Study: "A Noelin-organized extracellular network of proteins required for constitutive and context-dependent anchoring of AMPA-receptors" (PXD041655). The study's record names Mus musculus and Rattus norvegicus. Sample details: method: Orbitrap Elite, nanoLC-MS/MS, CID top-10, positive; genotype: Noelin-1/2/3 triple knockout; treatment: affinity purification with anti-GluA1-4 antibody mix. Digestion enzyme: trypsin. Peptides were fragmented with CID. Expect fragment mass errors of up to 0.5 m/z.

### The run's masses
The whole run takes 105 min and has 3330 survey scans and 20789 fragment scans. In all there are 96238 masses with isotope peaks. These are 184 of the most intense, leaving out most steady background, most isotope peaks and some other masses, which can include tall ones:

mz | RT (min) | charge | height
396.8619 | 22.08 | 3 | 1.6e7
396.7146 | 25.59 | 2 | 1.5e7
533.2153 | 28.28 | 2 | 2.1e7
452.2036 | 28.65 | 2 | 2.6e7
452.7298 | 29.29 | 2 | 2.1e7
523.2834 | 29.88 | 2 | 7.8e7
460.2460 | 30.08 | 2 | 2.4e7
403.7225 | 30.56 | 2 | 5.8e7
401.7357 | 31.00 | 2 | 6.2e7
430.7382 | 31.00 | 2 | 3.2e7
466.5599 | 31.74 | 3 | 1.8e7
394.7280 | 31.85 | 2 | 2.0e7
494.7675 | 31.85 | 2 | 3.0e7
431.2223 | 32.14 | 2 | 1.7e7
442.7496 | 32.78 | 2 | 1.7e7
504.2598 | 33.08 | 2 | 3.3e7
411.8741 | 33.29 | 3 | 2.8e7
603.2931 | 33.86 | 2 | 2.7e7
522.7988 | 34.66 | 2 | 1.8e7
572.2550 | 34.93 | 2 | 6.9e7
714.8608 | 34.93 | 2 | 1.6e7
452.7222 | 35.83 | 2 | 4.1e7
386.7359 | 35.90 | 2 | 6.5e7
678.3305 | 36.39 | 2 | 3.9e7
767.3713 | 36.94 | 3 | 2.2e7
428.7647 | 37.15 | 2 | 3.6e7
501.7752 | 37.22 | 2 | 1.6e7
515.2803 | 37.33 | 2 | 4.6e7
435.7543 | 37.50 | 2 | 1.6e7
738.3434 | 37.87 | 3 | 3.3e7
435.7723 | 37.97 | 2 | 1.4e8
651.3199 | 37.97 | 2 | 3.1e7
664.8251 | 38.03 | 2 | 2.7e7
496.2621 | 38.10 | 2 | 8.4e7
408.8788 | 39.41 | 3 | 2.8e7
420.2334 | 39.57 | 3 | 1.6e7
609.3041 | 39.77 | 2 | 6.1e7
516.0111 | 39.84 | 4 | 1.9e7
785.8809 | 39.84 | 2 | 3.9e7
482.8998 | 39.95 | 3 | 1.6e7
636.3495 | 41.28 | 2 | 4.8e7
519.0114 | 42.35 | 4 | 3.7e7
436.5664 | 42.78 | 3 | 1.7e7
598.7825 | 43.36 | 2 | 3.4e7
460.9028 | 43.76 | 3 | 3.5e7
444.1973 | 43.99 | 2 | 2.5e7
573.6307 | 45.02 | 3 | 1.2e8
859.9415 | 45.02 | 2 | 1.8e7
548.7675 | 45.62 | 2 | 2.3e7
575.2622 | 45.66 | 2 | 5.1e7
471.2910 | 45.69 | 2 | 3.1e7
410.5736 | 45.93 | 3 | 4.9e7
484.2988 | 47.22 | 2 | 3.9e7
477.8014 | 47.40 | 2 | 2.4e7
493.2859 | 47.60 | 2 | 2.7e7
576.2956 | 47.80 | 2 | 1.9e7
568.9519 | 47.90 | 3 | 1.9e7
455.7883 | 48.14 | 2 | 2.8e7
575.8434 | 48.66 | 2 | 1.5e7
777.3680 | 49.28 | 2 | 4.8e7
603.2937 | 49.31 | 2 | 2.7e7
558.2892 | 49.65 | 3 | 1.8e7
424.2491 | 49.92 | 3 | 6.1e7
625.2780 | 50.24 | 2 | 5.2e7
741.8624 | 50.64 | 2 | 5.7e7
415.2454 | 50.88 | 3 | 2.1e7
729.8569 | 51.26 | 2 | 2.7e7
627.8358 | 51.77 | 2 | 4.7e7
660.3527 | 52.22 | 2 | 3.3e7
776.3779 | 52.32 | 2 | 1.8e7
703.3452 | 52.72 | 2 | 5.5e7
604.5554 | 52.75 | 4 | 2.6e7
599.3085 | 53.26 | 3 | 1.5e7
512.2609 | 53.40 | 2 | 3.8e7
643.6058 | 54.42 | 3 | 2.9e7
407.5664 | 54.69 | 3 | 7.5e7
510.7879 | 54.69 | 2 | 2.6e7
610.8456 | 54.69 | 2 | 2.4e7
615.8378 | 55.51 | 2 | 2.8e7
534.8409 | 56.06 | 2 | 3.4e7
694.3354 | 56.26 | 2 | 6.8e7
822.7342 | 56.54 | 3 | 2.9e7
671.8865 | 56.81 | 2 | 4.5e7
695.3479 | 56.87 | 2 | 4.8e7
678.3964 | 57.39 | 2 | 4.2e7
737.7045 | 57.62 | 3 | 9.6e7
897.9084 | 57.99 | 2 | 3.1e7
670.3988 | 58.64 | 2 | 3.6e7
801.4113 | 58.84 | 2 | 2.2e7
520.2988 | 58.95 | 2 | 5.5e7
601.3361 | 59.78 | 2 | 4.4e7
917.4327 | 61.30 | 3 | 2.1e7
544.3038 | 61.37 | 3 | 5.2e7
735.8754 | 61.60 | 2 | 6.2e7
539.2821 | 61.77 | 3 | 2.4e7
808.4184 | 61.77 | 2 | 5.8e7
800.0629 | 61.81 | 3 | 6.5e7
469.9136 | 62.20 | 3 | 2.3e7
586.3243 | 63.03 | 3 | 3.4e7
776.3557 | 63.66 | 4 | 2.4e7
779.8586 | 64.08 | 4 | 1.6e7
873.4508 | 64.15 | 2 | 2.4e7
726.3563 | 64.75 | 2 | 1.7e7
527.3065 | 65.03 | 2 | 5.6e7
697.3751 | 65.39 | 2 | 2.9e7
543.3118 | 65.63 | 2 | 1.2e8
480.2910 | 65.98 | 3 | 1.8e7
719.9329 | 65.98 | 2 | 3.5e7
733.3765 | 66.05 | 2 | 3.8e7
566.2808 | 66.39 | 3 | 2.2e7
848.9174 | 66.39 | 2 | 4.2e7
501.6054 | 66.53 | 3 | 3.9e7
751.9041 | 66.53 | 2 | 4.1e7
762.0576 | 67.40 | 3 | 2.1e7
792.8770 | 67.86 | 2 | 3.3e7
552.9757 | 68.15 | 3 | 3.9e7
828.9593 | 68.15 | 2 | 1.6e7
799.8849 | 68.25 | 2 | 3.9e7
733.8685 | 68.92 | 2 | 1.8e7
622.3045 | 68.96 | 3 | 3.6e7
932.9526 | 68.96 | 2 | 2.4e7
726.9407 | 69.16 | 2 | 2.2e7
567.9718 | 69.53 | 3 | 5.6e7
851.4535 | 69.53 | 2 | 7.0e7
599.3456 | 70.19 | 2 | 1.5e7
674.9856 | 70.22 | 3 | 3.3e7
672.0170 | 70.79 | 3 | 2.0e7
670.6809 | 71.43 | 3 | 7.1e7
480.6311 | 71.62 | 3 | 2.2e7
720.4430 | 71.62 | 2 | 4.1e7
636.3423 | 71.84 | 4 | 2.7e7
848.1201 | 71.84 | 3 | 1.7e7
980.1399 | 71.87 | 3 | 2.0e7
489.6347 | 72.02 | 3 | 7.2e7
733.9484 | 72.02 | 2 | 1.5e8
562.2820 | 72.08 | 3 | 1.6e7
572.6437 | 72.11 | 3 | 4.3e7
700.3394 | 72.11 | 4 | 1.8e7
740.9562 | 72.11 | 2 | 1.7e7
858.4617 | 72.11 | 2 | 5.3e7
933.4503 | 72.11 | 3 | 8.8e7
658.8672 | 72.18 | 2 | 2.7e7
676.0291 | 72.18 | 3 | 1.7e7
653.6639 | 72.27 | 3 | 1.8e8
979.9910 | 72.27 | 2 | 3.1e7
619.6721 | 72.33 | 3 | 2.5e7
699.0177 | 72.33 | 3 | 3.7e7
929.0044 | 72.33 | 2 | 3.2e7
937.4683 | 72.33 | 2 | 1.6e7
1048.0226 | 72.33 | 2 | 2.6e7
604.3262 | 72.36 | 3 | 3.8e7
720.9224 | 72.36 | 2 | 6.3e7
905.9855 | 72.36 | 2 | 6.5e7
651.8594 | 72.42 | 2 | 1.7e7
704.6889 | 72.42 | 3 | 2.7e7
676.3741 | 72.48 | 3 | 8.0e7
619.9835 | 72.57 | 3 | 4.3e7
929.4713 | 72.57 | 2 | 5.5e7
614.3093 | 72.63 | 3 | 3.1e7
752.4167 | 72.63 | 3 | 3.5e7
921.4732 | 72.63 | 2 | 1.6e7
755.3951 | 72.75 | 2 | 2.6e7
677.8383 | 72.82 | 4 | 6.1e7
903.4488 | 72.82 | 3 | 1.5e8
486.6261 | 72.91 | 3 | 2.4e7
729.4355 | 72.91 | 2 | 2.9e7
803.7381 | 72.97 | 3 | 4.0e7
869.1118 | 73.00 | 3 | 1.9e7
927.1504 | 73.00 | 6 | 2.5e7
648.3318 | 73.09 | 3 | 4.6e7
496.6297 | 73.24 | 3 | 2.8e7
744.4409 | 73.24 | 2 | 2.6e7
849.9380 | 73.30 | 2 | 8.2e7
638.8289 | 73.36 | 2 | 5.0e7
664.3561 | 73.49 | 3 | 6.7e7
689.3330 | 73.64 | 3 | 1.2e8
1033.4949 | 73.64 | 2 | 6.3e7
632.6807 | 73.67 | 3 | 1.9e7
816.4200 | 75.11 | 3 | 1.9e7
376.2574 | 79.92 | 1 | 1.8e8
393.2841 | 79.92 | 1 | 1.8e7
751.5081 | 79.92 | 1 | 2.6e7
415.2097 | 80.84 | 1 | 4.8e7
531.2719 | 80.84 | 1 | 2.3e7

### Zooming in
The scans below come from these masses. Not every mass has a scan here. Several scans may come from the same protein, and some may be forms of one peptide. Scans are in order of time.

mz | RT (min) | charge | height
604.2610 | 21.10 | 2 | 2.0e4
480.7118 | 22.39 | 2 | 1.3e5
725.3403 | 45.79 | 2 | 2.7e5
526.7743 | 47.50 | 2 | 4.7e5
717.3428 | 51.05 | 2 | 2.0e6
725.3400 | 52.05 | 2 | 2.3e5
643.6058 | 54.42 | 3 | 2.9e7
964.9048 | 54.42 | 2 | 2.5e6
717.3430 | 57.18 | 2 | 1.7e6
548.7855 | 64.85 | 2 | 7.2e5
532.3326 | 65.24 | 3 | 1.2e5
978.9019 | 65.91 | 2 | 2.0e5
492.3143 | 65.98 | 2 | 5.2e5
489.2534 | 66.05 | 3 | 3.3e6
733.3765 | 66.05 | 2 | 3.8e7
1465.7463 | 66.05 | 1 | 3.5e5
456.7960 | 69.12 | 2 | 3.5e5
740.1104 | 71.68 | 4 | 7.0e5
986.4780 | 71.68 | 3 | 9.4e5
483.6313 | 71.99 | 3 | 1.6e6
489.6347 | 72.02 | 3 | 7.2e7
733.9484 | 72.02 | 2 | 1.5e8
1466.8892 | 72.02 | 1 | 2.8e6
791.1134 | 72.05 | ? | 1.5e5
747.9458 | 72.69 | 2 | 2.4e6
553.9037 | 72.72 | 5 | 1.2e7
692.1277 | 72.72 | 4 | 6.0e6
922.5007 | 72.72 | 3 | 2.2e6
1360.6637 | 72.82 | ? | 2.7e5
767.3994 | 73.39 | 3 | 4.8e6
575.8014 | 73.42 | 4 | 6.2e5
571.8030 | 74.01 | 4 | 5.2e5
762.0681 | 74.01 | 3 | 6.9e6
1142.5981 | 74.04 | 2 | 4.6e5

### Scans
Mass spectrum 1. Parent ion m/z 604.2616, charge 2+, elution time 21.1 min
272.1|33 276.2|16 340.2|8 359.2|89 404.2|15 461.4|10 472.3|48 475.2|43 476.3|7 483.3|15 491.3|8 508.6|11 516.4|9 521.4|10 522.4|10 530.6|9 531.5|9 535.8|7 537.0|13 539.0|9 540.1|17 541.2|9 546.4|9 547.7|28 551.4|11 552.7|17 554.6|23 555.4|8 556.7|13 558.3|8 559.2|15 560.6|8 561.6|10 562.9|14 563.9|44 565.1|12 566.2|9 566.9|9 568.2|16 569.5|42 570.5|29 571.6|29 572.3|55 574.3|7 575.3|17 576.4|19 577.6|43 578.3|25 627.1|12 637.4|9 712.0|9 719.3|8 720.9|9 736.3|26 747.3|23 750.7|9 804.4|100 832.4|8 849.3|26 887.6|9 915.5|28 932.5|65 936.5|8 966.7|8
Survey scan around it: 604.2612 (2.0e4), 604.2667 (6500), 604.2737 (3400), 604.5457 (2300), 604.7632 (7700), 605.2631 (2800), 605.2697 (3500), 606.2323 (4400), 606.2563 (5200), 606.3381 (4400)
Shortlist:
1) M[Oxidation]QQGC[Carbamidomethyl]DISPR, 99%
From: Glutamate receptor 2 (Gria2, P23819) (or a close relative)
Assigned peaks:
272.1 y2
276.2 b2
359.2 y3
404.2 b3
461.4 b4
472.3 y4
719.3 b6-NH3
736.3 b6
747.3 y6
804.4 y7
832.4 b7-NH3
849.3 b7
915.5 y8-NH3
932.5 y8
936.5 b8

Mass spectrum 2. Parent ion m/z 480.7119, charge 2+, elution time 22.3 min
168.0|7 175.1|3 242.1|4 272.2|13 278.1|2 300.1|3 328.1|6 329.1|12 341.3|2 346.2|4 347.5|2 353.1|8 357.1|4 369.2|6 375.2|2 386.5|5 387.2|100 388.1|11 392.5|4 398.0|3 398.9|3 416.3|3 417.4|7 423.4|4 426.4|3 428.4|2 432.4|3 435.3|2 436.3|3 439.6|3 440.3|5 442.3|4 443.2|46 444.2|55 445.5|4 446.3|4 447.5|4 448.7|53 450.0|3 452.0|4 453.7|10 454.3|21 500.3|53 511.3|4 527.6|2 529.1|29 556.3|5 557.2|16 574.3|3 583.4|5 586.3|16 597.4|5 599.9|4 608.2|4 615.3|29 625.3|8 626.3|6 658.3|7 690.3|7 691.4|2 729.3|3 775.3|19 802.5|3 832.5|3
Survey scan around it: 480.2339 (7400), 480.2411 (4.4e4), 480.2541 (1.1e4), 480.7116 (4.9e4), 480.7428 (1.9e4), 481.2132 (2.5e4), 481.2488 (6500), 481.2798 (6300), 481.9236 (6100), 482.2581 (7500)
Shortlist:
1) QGC[Carbamidomethyl]DIS[Formyl]PR, 90%
From: Glutamate receptor 2 (Gria2, P23819) (or a close relative)
Assigned peaks:
168.0 b2-H2O
175.1 y1
272.2 y2
328.1 b3-H2O
329.1 b3-NH3
346.2 b3
369.2 y3-H2O
387.2 y3
388.1 y3 iso1
443.2 b4-H2O
444.2 b4-NH3
500.3 y4
556.3 b5-H2O
557.2 b5-NH3
574.3 b5
597.4 y5-H2O
615.3 y5
775.3 y6

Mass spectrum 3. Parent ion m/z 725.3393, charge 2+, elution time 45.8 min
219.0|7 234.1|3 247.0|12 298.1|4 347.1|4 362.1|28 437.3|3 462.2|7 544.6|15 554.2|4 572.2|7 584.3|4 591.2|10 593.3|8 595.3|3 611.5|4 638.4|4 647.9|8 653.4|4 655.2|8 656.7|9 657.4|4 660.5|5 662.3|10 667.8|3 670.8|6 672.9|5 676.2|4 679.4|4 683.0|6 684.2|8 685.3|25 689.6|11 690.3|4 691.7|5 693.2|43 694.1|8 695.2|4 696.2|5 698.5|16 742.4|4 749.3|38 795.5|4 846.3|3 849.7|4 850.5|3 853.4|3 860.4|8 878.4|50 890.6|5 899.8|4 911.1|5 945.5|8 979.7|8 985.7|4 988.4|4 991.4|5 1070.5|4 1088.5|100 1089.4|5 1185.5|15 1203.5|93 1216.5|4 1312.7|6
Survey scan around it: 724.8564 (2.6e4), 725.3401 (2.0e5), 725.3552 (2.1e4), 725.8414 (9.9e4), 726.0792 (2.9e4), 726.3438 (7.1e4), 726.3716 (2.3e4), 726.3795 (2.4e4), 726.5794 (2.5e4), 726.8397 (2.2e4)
Shortlist:
1) M[Oxidation]VS[Formyl]PIESAEDLSK, 90%
From: Glutamate receptor 2 (Gria2, P23819)
Assigned peaks:
219.0 a2
234.1 y2
247.0 b2
347.1 y3
362.1 b3
462.2 y4
544.6 y10^2
554.2 b5-H2O
572.2 b5
591.2 y5
593.3 y11-H2O^2
662.3 y6
749.3 y7
860.4 y8-H2O
878.4 y8
988.4 b9
991.4 y9
1070.5 y10-H2O
1088.5 y10
1089.4 y10 iso1
1185.5 y11-H2O
1203.5 y11
1216.5 b11

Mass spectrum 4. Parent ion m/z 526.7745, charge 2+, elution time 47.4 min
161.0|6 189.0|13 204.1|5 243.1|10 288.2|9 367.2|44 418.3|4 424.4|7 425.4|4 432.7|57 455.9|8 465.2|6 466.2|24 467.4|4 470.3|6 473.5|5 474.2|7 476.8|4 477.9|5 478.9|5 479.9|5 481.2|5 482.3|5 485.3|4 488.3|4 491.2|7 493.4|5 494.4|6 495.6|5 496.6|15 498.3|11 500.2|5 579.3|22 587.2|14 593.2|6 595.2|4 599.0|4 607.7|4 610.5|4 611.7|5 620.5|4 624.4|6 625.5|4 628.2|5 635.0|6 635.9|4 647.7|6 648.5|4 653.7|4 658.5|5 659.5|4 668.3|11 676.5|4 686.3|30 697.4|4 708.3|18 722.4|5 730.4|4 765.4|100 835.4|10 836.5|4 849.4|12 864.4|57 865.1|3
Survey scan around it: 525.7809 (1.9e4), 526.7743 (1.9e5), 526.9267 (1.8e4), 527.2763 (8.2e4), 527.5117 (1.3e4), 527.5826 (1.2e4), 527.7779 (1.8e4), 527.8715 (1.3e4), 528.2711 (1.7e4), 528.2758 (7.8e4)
Shortlist:
1) GMVGELVYGK, 99%
From: Glutamate receptor 2 (Gria2, P23819) (or a close relative)
Assigned peaks:
161.0 a2
189.0 b2
204.1 y2
288.2 b3
367.2 y3
432.7 y8^2
466.2 y4
467.4 y4 iso1
474.2 b5
498.3 y9^2
579.3 y5
587.2 b6
668.3 b7-H2O
686.3 b7
708.3 y6
765.4 y7
849.4 b8
864.4 y8

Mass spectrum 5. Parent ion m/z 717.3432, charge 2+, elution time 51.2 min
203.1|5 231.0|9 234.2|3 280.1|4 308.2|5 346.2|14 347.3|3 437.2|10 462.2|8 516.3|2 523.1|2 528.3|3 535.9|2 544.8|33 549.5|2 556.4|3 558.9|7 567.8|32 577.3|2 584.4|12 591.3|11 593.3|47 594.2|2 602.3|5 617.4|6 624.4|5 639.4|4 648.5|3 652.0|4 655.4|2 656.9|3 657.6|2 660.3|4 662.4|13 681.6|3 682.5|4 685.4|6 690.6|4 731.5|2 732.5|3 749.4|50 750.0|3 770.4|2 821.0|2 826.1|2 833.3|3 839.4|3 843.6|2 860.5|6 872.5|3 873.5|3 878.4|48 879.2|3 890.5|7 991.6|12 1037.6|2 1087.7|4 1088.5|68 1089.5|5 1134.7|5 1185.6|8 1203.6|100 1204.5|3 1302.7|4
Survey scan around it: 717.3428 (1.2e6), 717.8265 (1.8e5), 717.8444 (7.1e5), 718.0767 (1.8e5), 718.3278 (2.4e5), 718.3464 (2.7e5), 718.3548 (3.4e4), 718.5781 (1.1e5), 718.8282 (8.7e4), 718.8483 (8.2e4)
Against scan 3, this peptide measures about 15.99 Da lighter. The peaks in common include scan 3's y5, y6, y7, y8, y9, y10, y10^2 and y11. Shifted by that mass: that scan's b2 to 231.0, b3 to 346.2.
Shortlist:
1) MVS[Formyl]PIESAEDLSK, 90%
From: Glutamate receptor 2 (Gria2, P23819)
Assigned peaks:
203.1 a2
231.0 b2
234.2 y2
346.2 b3
462.2 y4
528.3 a5
544.8 y10^2
591.3 y5
593.3 y11-H2O^2
602.3 y11^2
652.0 y12^2
662.4 y6
685.4 b6
749.4 y7
878.4 y8
879.2 y8 iso1
991.6 y9
1088.5 y10
1089.5 y10 iso1
1185.6 y11-H2O
1203.6 y11
1204.5 y11 iso1
1302.7 y12

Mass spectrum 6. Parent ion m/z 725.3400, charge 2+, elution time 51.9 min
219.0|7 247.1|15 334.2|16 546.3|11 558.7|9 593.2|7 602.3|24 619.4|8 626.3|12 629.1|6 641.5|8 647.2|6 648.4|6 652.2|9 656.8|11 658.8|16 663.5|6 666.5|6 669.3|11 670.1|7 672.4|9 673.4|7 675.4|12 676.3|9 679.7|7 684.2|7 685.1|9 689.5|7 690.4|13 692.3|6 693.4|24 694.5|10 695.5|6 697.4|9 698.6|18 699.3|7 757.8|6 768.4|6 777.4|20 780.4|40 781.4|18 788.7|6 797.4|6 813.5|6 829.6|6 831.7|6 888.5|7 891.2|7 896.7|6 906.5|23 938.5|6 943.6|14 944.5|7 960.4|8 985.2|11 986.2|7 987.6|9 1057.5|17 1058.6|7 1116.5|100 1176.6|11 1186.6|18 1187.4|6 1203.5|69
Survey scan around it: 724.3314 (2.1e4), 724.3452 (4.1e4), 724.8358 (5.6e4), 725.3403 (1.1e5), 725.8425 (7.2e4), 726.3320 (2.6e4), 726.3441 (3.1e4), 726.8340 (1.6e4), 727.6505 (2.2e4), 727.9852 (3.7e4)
Shortlist:
1) M[Oxidation]VSPIESAEDLS[Formyl]K, 85%
2) none of these, 15%
From: Glutamate receptor 2 (Gria2, P23819)
Assigned peaks:
247.1 b2
334.2 b3
558.7 y10^2
602.3 y5-NH3 or y11^2
619.4 y5
690.4 y6
777.4 y7
888.5 y8-H2O
906.5 y8
960.4 b9
1057.5 b10-H2O
1058.6 b10-H2O iso1
1116.5 y10
1186.6 y11-NH3
1187.4 y11-NH3 iso1
1203.5 y11

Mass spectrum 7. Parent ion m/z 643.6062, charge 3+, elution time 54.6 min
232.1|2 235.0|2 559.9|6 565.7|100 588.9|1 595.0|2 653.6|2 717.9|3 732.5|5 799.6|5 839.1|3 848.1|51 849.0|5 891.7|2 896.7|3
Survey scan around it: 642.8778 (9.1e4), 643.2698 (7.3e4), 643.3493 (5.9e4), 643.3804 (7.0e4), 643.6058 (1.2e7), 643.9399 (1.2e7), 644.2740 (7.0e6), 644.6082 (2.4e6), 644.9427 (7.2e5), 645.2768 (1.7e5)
Shortlist:
1) FSPYEWHTEEFEDGR, 99%
From: Glutamate receptor 2 (Gria2, P23819)
Assigned peaks:
232.1 y2
235.0 b2
565.7 y13^3
717.9 y11^2
799.6 y12^2
839.1 y13-H2O^2
848.1 y13^2

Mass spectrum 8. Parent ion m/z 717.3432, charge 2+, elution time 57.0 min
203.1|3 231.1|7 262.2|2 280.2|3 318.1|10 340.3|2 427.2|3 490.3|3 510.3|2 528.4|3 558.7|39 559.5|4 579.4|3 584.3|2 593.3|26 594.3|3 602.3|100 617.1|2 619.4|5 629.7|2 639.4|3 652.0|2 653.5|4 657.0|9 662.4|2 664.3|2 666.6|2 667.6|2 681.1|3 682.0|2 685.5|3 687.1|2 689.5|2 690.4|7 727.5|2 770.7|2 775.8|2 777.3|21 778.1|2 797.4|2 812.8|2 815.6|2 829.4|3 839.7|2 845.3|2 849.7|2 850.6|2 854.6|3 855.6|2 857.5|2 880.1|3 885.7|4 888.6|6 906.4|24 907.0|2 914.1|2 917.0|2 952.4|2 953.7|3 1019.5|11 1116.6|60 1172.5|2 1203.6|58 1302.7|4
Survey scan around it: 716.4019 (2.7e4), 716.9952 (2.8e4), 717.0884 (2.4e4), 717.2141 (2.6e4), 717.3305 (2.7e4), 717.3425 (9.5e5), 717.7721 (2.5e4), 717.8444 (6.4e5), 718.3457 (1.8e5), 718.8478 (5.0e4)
The same precursor as scan 5, but 6 min later. A modification may sit on another residue here, which would move the fragments between the two sites. Shared peaks include scan 5's b2, y11 and y12.
Shortlist:
1) MVSPIESAEDLS[Formyl]K, 90%
From: Glutamate receptor 2 (Gria2, P23819)
Assigned peaks:
203.1 a2
231.1 b2
318.1 b3
490.3 y4
528.4 b5
558.7 y10^2
593.3 y11-H2O^2
602.3 y11^2 or y5-NH3
619.4 y5
639.4 b6-H2O
690.4 y6
777.3 y7
797.4 b8-H2O
906.4 y8
1019.5 y9
1116.6 y10
1172.5 b11
1203.6 y11
1302.7 y12

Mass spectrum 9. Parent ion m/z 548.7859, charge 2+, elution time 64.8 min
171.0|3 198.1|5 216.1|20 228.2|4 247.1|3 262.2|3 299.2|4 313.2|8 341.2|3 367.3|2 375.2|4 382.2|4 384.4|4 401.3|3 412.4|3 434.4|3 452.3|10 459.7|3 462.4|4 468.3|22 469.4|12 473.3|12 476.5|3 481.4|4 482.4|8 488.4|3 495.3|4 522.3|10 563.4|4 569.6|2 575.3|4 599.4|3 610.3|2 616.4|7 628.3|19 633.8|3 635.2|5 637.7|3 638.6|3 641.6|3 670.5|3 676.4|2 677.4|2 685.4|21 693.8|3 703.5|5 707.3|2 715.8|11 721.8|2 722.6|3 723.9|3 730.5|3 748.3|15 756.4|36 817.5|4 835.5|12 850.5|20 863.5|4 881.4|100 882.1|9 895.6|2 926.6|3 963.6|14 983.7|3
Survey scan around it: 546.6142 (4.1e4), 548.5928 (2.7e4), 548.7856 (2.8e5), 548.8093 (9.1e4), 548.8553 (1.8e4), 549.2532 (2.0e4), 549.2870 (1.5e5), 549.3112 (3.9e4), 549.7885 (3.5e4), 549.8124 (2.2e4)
Shortlist:
1) SKPGVFSFLD, 99%
From: Glutamate receptor 2 (Gria2, P23819) (or a close relative)
Assigned peaks:
198.1 b2-H2O
216.1 b2
247.1 y2
313.2 b3
452.3 b5-NH3
481.4 y4
599.4 b6-NH3
610.3 y5-H2O
616.4 b6
628.3 y5
685.4 b7-H2O
703.5 b7
850.5 b8
863.5 y8-H2O
881.4 y8
963.6 b9

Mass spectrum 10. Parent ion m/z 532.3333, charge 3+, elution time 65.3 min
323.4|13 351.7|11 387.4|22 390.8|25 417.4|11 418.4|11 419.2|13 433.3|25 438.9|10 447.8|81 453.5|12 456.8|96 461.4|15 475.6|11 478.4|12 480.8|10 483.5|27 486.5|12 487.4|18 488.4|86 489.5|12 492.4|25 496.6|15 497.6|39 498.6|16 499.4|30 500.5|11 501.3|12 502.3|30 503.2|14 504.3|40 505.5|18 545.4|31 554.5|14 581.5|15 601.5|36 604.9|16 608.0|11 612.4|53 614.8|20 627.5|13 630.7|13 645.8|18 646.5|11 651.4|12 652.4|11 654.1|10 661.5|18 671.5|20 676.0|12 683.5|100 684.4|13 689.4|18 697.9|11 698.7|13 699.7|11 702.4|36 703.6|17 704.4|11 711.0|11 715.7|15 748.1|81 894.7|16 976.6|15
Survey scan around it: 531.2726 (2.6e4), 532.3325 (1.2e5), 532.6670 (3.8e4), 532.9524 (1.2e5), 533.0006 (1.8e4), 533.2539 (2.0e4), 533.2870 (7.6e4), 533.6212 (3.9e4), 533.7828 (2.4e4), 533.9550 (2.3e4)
Shortlist:
1) KADIAIAPLTITLVR, 99%
From: Glutamate receptor 2 (Gria2, P23819)
Assigned peaks:
387.4 y3
390.8 b8^2
456.8 y8^2
488.4 y4
489.5 y4 iso1
492.4 y9^2
499.4 b5
500.5 b5 iso1
545.4 b11-H2O^2
554.5 b11^2
601.5 y5
604.9 b12^2
612.4 b6
661.5 b13^2
683.5 b7
684.4 b7 iso1
698.7 y13^2
702.4 y6
703.6 y6 iso1
711.0 b14^2

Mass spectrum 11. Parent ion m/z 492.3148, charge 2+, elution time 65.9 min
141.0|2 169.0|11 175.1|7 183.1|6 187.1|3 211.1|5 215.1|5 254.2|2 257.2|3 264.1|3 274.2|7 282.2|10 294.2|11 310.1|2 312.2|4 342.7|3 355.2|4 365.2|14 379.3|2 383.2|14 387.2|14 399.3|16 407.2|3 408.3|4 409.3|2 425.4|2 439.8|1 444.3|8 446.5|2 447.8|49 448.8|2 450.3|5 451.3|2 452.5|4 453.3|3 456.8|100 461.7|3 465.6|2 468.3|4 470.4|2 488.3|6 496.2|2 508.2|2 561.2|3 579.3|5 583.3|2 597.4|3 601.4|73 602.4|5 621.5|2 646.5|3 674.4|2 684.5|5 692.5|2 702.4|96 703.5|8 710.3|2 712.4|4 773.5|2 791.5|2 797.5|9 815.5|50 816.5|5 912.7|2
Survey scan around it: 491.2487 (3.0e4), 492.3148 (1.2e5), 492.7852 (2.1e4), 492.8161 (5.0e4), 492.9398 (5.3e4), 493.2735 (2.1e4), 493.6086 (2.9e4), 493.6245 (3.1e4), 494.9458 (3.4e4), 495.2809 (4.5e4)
Compared with scan 10, the neutral mass is about 611.36 Da lighter. Shared peaks include that scan's y3, y4, y5, y6 and y8^2.
Shortlist:
1) APLTITLVR, 99%
From: Glutamate receptor 2 (Gria2, P23819) (or a close relative)
Assigned peaks:
141.0 a2
169.0 b2
175.1 y1
254.2 a3
257.2 y2-NH3
264.1 b3-H2O
274.2 y2
282.2 b3
355.2 a4
365.2 b4-H2O
383.2 b4
387.2 y3
399.3 y7-H2O^2
408.3 y7^2
447.8 y8-H2O^2
456.8 y8^2
468.3 a5
488.3 y4
579.3 b6-H2O
597.4 b6
601.4 y5
602.4 y5 iso1
684.5 y6-H2O
692.5 b7-H2O
702.4 y6
703.5 y6 iso1
791.5 b8-H2O
797.5 y7-H2O
815.5 y7
816.5 y7 iso1
912.7 y8

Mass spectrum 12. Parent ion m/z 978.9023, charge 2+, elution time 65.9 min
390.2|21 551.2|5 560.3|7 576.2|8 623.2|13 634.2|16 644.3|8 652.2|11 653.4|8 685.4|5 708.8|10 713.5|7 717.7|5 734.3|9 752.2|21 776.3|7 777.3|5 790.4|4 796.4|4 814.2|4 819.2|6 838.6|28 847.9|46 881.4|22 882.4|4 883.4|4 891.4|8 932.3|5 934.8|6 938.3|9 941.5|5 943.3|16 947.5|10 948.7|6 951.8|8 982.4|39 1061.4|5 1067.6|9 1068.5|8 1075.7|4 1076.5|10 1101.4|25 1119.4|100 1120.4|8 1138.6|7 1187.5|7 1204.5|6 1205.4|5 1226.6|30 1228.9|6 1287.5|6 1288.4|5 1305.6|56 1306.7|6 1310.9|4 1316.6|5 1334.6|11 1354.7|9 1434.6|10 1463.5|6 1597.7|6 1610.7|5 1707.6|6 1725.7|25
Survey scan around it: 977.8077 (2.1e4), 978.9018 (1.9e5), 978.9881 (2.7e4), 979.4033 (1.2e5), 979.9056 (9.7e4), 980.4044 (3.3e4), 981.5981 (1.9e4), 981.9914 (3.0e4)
Shortlist:
1) [Formyl]-FSPYEWHTEEFEDGR, 50%
2) FS[Formyl]PYEWHTEEFEDGR, 30%
3) none of these, 20%
From: Glutamate receptor 2 (Gria2, P23819), if the peptide is right
Assigned peaks, taking the likeliest candidate:
551.2 y9-H2O^2
560.3 y9^2
623.2 y5
634.2 b5-H2O
644.3 y10-H2O^2
652.2 b5
708.8 y11-H2O^2
734.3 y6-H2O
752.2 y6
790.4 y12-H2O^2
847.9 y13^2
881.4 y7
882.4 y7 iso1
891.4 y14^2
947.5 a7
982.4 y8
1076.5 b8
1101.4 y9-H2O
1119.4 y9
1120.4 y9 iso1
1187.5 b9-H2O
1287.5 y10-H2O
1288.4 y10-H2O iso1
1305.6 y10
1306.7 y10 iso1
1316.6 b10-H2O
1334.6 b10
1434.6 y11
1463.5 b11-H2O
1597.7 y12
1610.7 b12
1707.6 b13-H2O
1725.7 b13

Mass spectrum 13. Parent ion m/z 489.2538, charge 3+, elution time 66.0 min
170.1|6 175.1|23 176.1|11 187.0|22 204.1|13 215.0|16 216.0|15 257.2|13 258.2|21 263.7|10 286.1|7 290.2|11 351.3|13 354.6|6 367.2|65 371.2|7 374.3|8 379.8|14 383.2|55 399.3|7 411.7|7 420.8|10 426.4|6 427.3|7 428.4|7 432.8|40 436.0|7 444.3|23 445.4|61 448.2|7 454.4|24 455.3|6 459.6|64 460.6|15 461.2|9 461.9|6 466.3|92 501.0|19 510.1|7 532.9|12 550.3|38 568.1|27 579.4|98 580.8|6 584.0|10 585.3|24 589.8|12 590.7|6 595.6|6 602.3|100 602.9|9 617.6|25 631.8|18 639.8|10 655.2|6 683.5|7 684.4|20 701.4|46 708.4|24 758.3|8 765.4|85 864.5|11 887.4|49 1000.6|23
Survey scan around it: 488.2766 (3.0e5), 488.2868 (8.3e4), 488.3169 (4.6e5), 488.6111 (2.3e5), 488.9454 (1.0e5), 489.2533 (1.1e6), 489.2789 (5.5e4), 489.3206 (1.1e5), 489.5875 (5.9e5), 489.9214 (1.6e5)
Compared with scan 4, this peptide measures about 413.21 Da heavier. Recurring here: scan 4's y2, y3, y4, y5, y6, y7, y8 and y8^2. Shifted by that mass: scan 4's b2 to 602.3 (b5 here), b3 to 701.4 (b6 here), b5 to 887.4 (b8 here), b6 to 1000.6 (b9 here).
Shortlist:
1) IWNGMVGELVYGK, 99%
From: Glutamate receptor 2 (Gria2, P23819) (or a close relative)
Assigned peaks:
204.1 y2
290.2 y5^2
351.3 b6^2
354.6 y6^2
367.2 y3
374.3 y7-H2O^2
379.8 b7^2
383.2 y7^2
432.8 y8^2
444.3 b8^2
466.3 y4
501.0 b9^2
550.3 b10^2
579.4 y5
584.0 y11^2
585.3 b5-NH3
602.3 b5
631.8 b11^2
684.4 b6-NH3
701.4 b6
708.4 y6
758.3 b7
765.4 y7
864.5 y8
887.4 b8
1000.6 b9

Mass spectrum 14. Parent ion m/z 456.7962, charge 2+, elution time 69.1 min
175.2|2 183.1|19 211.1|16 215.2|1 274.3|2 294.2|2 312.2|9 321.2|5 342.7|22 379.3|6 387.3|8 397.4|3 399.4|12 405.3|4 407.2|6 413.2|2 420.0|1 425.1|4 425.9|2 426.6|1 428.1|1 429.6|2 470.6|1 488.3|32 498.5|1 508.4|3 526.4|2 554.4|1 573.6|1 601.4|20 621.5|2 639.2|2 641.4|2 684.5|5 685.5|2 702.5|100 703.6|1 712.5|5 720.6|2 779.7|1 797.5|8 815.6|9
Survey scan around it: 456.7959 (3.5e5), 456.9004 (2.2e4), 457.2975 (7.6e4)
Compared with scan 11, the neutral mass is about 71.04 Da lighter. Shared peaks include scan 11's y1, y2, y3, y4, y5, y6 and y7. Moved by the same mass: scan 11's b3 to 211.1 (b2 here), b4 to 312.2 (b3 here), b6 to 526.4 (b5 here).
Shortlist:
1) PLTITLVR, 99%
From: Glutamate receptor 2 (Gria2, P23819) (or a close relative)
Assigned peaks:
175.2 y1
183.1 a2
211.1 b2
274.3 y2
294.2 b3-H2O
312.2 b3
342.7 y6-H2O^2
387.3 y3
399.4 y7-H2O^2
407.2 b4-H2O
488.3 y4
508.4 b5-H2O
526.4 b5
601.4 y5
621.5 b6-H2O
684.5 y6-H2O
702.5 y6
703.6 y6 iso1
797.5 y7-H2O
815.6 y7

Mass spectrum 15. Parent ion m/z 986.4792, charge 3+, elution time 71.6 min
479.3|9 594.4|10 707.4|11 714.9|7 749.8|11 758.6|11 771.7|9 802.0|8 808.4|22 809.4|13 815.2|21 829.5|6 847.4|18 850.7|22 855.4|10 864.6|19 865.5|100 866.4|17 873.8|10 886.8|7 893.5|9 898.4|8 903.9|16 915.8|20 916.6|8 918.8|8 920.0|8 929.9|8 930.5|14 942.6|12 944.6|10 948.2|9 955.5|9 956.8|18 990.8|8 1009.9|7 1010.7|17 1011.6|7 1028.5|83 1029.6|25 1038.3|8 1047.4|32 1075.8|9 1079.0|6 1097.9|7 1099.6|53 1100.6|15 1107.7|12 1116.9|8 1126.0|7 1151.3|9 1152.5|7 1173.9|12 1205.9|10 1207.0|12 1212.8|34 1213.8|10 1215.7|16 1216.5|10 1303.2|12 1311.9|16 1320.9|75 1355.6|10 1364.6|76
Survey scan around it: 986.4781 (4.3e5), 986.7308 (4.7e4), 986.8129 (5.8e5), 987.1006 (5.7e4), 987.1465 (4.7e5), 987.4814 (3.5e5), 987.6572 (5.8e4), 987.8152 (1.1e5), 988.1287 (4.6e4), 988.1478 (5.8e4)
Shortlist:
1) MVSPIESAEDLSKQTEIAYGTLDSGSTK, 99%
From: Glutamate receptor 2 (Gria2, P23819)
Assigned peaks:
479.3 y5
594.4 y6
707.4 y7
758.6 b14^2
808.4 y8
809.4 y8 iso1
847.4 y9-H2O
864.6 b16-H2O^2
865.5 y9
866.4 y9 iso1
873.8 b16^2
893.5 y17^2
929.9 b17^2
944.6 b9
1028.5 y10
1029.6 y10 iso1
1047.4 b19^2
1075.8 b20^2
1099.6 y11
1100.6 y11 iso1
1107.7 y21^2
1126.0 b21^2
1151.3 y22^2
1212.8 y12
1213.8 y12 iso1
1215.7 y23^2
1303.2 b25-H2O^2
1320.9 y25^2
1364.6 y26^2

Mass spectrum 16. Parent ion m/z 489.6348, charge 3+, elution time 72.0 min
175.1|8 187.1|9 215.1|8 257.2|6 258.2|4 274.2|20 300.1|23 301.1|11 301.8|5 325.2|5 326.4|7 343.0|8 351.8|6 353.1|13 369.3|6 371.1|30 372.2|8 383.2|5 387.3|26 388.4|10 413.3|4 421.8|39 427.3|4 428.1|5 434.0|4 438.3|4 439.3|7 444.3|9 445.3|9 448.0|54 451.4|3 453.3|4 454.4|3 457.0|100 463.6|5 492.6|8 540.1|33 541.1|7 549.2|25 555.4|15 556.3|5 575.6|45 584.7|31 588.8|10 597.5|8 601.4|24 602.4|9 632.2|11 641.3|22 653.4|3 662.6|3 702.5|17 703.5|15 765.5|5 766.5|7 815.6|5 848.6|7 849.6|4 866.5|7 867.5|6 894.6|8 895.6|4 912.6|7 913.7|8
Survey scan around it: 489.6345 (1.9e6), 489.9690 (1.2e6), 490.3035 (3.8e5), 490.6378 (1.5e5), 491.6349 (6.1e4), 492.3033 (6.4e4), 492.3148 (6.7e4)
Relative to scan 10, this peptide measures about 128.10 Da lighter. Shared peaks include that scan's y3, y5, y6, y8^2 and y9^2. Shifted by that mass, divided by the ion's charge: scan 10's b5 to 371.1 (b4 here), b7 to 555.4 (b6 here), b13^2 to 597.5 (b12^2 here).
Shortlist:
1) ADIAIAPLTITLVR, 99%
From: Glutamate receptor 2 (Gria2, P23819)
Assigned peaks:
175.1 y1
187.1 b2
257.2 y2-NH3
274.2 y2
300.1 b3
351.8 y6^2
353.1 b4-H2O
369.3 y3-H2O
371.1 b4
372.2 b4 iso1
387.3 y3
388.4 y3 iso1
448.0 y8-H2O^2
457.0 y8^2
492.6 y9^2
549.2 y10^2
555.4 b6
556.3 b6 iso1
584.7 y11^2
597.5 b12^2
601.4 y5
602.4 y5 iso1
641.3 y12^2
702.5 y6
765.5 b8
815.6 y7
866.5 b9
894.6 y8-H2O
895.6 y8-H2O iso1
912.6 y8

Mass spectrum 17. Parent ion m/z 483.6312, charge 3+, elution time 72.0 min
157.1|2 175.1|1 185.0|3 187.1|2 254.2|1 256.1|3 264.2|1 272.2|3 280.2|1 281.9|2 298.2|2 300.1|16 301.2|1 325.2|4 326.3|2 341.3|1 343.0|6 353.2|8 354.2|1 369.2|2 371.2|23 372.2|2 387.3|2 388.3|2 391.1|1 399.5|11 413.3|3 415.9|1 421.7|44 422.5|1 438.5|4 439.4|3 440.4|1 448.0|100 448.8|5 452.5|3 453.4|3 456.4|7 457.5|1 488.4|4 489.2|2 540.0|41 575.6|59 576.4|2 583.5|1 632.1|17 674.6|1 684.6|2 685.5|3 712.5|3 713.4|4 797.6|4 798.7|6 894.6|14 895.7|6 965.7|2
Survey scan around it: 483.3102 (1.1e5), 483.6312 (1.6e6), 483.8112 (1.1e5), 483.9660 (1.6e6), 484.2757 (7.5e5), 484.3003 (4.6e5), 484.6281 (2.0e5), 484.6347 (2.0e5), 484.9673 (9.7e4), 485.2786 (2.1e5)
Against scan 16, this peptide measures about 18.01 Da lighter. Shared peaks include that scan's b2, b3 and b4. Shifted by that mass, divided by the ion's charge: that scan's y7 to 797.6, y8 to 894.6, y8^2 to 448.0, y10^2 to 540.0, y11^2 to 575.6.
Shortlist:
1) ADIAIAPLT[Dehydrated]ITLVR, 70%
2) ADIAIAPLTIT[Dehydrated]LVR, 15%
3) none of these, 15%
From: Glutamate receptor 2 (Gria2, P23819)
Assigned peaks, taking the likeliest candidate:
157.1 y1-H2O
187.1 b2
256.1 y2-H2O
272.2 a3
300.1 b3
353.2 b4-H2O
354.2 b4-H2O iso1
369.2 y3-H2O
371.2 b4
372.2 b4 iso1
399.5 y7^2
448.0 y8^2
456.4 a5
488.4 y4
540.0 y10^2
575.6 y11^2
632.1 y12^2
797.6 y7
894.6 y8
895.7 y8 iso1

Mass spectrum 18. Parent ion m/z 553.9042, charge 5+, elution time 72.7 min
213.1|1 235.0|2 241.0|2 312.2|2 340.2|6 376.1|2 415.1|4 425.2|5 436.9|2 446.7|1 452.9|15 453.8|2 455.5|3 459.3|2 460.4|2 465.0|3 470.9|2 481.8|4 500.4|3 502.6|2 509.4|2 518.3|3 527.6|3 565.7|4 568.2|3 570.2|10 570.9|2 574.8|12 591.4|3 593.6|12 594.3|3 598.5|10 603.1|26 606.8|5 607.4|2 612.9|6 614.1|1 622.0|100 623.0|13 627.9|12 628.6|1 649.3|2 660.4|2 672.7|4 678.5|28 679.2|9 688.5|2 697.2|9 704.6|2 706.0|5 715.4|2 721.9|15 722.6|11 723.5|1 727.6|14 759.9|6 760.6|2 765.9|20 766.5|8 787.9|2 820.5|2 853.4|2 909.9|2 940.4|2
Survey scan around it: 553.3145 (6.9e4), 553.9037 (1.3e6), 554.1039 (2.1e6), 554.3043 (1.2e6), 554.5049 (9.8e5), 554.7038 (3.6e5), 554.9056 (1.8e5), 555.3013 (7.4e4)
Shortlist:
1) EEVIDFSKPFMSLGISIMIKKPQK, 99%
From: Glutamate receptor 2 (Gria2, P23819) (or a close relative)
Assigned peaks:
340.2 b3-H2O
436.9 y7^2
452.9 y12^3
500.4 y4
568.2 b5-H2O
593.6 y10^2
622.0 y11^2
678.5 y12^2 or y18^3
706.0 b12^2
721.9 y13^2
727.6 y19^3
765.9 y20^3

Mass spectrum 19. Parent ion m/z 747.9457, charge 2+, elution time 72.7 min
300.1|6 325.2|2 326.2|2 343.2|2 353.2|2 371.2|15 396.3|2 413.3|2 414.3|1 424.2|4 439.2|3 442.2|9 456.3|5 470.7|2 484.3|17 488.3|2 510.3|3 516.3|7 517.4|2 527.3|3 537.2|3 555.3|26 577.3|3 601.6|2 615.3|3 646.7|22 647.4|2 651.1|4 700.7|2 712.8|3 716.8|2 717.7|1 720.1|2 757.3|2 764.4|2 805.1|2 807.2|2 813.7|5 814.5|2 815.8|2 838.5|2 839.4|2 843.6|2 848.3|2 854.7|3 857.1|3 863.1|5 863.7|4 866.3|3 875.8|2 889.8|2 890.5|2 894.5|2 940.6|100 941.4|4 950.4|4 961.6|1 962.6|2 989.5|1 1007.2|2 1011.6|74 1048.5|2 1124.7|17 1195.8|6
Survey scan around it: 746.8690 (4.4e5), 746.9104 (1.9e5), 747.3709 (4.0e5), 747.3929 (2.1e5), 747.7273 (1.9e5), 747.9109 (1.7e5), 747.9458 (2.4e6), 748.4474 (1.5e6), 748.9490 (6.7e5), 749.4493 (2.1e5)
Compared with scan 16, this peptide measures about 27.99 Da heavier. Shared peaks include scan 16's b3, b4 and b6. Moved by the same mass: that scan's b9 to 894.5, y7 to 843.6, y8 to 940.6.
Shortlist:
1) ADIAIAPLT[Formyl]ITLVR, 50%
2) ADIAIAPLTIT[Formyl]LVR, 35%
3) none of these, 15%
From: Glutamate receptor 2 (Gria2, P23819)
Assigned peaks, taking the likeliest candidate:
300.1 b3
371.2 b4
456.3 a5
484.3 b5
488.3 y4
527.3 a6
537.2 b6-H2O
555.3 b6
843.6 y7
894.5 b9
940.6 y8
941.4 y8 iso1
1011.6 y9
1124.7 y10
1195.8 y11

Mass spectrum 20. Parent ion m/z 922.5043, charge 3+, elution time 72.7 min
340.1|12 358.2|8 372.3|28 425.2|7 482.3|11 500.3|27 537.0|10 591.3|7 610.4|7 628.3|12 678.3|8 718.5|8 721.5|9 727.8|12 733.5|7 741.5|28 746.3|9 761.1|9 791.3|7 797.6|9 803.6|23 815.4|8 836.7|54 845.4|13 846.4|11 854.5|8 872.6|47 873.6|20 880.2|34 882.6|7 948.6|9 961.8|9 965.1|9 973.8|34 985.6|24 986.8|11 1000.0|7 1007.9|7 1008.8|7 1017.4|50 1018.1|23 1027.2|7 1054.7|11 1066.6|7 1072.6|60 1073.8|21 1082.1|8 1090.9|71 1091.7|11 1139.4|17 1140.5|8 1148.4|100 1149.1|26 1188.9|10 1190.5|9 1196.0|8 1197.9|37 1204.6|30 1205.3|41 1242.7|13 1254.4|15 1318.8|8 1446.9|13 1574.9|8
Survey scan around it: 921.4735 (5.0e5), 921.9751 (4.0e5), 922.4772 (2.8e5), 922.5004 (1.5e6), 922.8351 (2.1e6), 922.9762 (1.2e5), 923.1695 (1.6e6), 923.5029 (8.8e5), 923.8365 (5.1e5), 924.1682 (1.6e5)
Shortlist:
1) EEVIDFSKPFMSLGISIMIKKPQK, 99%
From: Glutamate receptor 2 (Gria2, P23819) (or a close relative)
Assigned peaks:
340.1 b3-H2O
358.2 b3
372.3 y3
482.3 y4-H2O
500.3 y4
537.0 y9^2
610.4 y5-H2O
628.3 y5
733.5 b6
741.5 y6
791.3 b14^2
803.6 y21^3
836.7 y22^3
854.5 y7-H2O
872.6 y7
873.6 y7 iso1
948.6 b8
973.8 y17^2
985.6 y8
1007.9 y18-H2O^2
1017.4 y18^2
1054.7 y9-H2O
1072.6 y9
1073.8 y9 iso1
1082.1 y19-NH3^2 or y19-H2O^2
1090.9 y19^2
1148.4 y20^2
1197.9 b21^2
1204.6 y21^2
1242.7 y11
1254.4 y22^2
1318.8 y23^2

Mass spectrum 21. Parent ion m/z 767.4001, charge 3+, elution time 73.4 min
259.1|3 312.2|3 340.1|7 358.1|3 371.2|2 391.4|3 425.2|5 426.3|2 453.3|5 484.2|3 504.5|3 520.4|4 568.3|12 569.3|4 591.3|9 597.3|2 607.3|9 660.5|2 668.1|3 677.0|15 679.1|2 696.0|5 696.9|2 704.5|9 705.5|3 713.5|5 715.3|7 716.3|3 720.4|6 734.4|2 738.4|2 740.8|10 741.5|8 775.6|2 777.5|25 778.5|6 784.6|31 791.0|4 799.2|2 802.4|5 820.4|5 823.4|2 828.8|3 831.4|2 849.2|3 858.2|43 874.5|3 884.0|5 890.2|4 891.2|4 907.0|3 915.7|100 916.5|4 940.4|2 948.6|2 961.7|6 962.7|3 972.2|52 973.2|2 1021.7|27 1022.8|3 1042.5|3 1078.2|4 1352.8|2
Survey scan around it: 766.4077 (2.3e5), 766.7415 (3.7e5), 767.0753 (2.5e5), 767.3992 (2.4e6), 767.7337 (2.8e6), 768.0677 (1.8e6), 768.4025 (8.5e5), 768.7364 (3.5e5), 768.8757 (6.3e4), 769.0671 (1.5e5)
Relative to scan 20, this peptide measures about 465.31 Da lighter. Shared peaks include that scan's b3, b8 and b14^2. Moved by the same mass, divided by the ion's charge: scan 20's y8 to 520.4 (y4 here), y9 to 607.3 (y5 here), y11 to 777.5 (y7 here), y17^2 to 740.8 (y13^2 here), y18^2 to 784.6 (y14^2 here).
Shortlist:
1) EEVIDFSKPFMSLGISIM[Oxidation]IK, 55%
2) EEVIDFSKPFM[Oxidation]SLGISIMIK, 40%
From: Glutamate receptor 2 (Gria2, P23819) (or a close relative)
Assigned peaks, taking the likeliest candidate:
259.1 b2
340.1 b3-H2O
358.1 b3
453.3 b4-H2O
520.4 y4
568.3 b5-H2O
569.3 b5-H2O iso1
607.3 y5
677.0 y12^2
715.3 b6-H2O
716.3 b6-H2O iso1
720.4 y6
740.8 y13^2
777.5 y7
778.5 y7 iso1
784.6 y14^2
791.0 b14^2
802.4 b7-H2O
820.4 b7
858.2 y15^2
891.2 b16^2
915.7 y16^2
948.6 b8
972.2 y17^2
1021.7 y18^2
1352.8 y12

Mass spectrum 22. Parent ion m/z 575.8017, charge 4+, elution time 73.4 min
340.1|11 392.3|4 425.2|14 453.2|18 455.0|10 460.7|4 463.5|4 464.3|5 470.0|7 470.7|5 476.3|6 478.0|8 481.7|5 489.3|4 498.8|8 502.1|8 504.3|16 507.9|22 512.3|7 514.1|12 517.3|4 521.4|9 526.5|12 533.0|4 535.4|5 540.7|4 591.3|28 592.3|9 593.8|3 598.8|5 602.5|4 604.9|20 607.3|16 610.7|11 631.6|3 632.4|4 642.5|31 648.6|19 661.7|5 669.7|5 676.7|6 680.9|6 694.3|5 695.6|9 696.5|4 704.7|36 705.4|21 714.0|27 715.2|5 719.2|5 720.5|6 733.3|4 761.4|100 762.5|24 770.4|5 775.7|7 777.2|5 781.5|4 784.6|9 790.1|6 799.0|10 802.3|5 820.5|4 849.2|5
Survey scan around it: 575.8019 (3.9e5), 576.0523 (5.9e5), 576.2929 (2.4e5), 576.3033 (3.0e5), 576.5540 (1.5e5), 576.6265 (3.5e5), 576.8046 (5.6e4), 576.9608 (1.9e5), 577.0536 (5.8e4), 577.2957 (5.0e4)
Relative to scan 20, the neutral mass is about 465.31 Da lighter. The peaks in common include scan 20's b6. Shifted by that mass, divided by the ion's charge: that scan's y18^2 to 784.6 (y14^2 here), y21^3 to 648.6 (y17^3 here).
Shortlist:
1) EEVIDFSKPFM[Oxidation]SLGISIMIK, 90%
2) EEVIDFSKPFMSLGISIM[Oxidation]IK, 10%
From: Glutamate receptor 2 (Gria2, P23819) (or a close relative)
Assigned peaks, taking the likeliest candidate:
340.1 b3-H2O
453.2 b4-H2O
504.3 y4
591.3 y5
592.3 y5 iso1
642.5 y17-H2O^3
648.6 y17^3
704.7 y6 or b12-H2O^2
714.0 b12^2
733.3 b6
761.4 y7
762.5 y7 iso1
784.6 y14^2
799.0 b14^2
820.5 b7

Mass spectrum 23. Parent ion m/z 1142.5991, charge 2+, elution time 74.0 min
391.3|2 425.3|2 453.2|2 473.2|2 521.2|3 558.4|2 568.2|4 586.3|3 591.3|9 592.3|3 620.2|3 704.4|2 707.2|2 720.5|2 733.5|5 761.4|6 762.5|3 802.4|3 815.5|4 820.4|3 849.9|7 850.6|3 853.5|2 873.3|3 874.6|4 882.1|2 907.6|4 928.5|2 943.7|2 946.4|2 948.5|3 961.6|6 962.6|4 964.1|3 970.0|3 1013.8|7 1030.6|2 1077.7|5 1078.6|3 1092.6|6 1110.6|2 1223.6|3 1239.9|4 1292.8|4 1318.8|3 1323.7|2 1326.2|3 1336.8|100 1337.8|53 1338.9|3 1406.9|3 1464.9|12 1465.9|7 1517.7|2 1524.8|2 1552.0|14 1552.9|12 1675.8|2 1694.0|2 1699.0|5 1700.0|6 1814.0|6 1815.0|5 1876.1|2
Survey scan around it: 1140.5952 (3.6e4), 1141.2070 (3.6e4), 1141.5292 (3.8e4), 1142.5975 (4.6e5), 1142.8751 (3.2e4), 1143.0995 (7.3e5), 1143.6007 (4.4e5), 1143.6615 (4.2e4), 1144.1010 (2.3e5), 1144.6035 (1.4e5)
Compared with scan 22, the neutral mass is about 15.99 Da lighter. Recurring here: scan 22's b7, y5 and y7.
Shortlist:
1) EEVIDFSKPFMSLGISIMIK, 99%
From: Glutamate receptor 2 (Gria2, P23819) (or a close relative)
Assigned peaks:
391.3 y3
453.2 b4-H2O
558.4 a5
568.2 b5-H2O
586.3 b5
591.3 y5
592.3 y5 iso1
704.4 y6
761.4 y7
762.5 y7 iso1
802.4 b7-H2O
820.4 b7
874.6 y8
907.6 y16^2
943.7 y9-H2O
948.5 b8
961.6 y9
962.6 y9 iso1
964.1 y17^2
1013.8 y18^2
1092.6 y10
1318.8 y12-H2O
1323.7 b11
1336.8 y12
1337.8 y12 iso1
1464.9 y13
1465.9 y13 iso1
1552.0 y14
1552.9 y14 iso1
1675.8 b15-H2O
1694.0 b15
1699.0 y15
1700.0 y15 iso1
1814.0 y16
1815.0 y16 iso1
1876.1 b17-H2O

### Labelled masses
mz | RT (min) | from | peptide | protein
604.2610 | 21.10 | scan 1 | M[Oxidation]QQGC[Carbamidomethyl]DISPR | Gria2 (or a close relative)
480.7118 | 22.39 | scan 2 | QGC[Carbamidomethyl]DIS[Formyl]PR | Gria2 (or a close relative)
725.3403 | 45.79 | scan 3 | M[Oxidation]VS[Formyl]PIESAEDLSK | Gria2
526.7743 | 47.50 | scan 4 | GMVGELVYGK | Gria2 (or a close relative)
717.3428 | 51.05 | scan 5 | MVS[Formyl]PIESAEDLSK | Gria2
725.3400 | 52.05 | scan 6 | M[Oxidation]VSPIESAEDLS[Formyl]K | Gria2
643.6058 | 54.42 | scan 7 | FSPYEWHTEEFEDGR | Gria2
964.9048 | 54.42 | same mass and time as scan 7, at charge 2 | FSPYEWHTEEFEDGR | Gria2
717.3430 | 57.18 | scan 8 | MVSPIESAEDLS[Formyl]K | Gria2
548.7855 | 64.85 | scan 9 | SKPGVFSFLD | Gria2 (or a close relative)
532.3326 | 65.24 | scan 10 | KADIAIAPLTITLVR | Gria2
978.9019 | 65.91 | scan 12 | [Formyl]-FSPYEWHTEEFEDGR (only a guess) | Gria2, if the peptide is right
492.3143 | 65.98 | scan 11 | APLTITLVR | Gria2 (or a close relative)
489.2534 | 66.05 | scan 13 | IWNGMVGELVYGK | Gria2 (or a close relative)
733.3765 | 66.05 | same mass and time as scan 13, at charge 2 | IWNGMVGELVYGK | Gria2 (or a close relative)
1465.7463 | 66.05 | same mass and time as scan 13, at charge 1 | IWNGMVGELVYGK | Gria2 (or a close relative)
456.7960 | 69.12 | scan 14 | PLTITLVR | Gria2 (or a close relative)
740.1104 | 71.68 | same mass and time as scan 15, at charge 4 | MVSPIESAEDLSKQTEIAYGTLDSGSTK | Gria2
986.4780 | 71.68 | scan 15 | MVSPIESAEDLSKQTEIAYGTLDSGSTK | Gria2
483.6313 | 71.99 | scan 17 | ADIAIAPLT[Dehydrated]ITLVR (site uncertain) | Gria2
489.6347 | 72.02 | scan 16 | ADIAIAPLTITLVR | Gria2
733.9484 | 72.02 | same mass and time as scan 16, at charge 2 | ADIAIAPLTITLVR | Gria2
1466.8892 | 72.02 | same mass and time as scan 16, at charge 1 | ADIAIAPLTITLVR | Gria2
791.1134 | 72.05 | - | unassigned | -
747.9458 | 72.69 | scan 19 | ADIAIAPLT[Formyl]ITLVR (site uncertain) | Gria2
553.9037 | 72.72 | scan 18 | EEVIDFSKPFMSLGISIMIKKPQK | Gria2 (or a close relative)
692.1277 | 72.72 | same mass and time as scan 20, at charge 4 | EEVIDFSKPFMSLGISIMIKKPQK | Gria2 (or a close relative)
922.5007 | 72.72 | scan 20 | EEVIDFSKPFMSLGISIMIKKPQK | Gria2 (or a close relative)
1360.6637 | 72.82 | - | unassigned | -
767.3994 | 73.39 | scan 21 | EEVIDFSKPFMSLGISIM[Oxidation]IK (site uncertain) | Gria2 (or a close relative)
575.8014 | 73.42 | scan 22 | EEVIDFSKPFM[Oxidation]SLGISIMIK (site uncertain) | Gria2 (or a close relative)
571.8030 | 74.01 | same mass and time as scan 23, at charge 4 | EEVIDFSKPFMSLGISIMIK | Gria2 (or a close relative)
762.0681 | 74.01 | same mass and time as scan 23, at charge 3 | EEVIDFSKPFMSLGISIMIK | Gria2 (or a close relative)
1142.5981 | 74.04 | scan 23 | EEVIDFSKPFMSLGISIMIK | Gria2 (or a close relative)

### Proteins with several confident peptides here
- Scans 1, 2, 3, 4, 5, 6, 7, 8, 9, 10, 11, 13, 14, 15, 16, 17, 18, 19, 20, 21, 22 and 23: 14 peptides of Glutamate receptor 2 (Gria2, P23819). These scans cover residues 480-540, 567-581, 606-615 and 650-677 of its 883 residues. 9 of the peptides could also come from a close relative. Scan 12 may belong here too.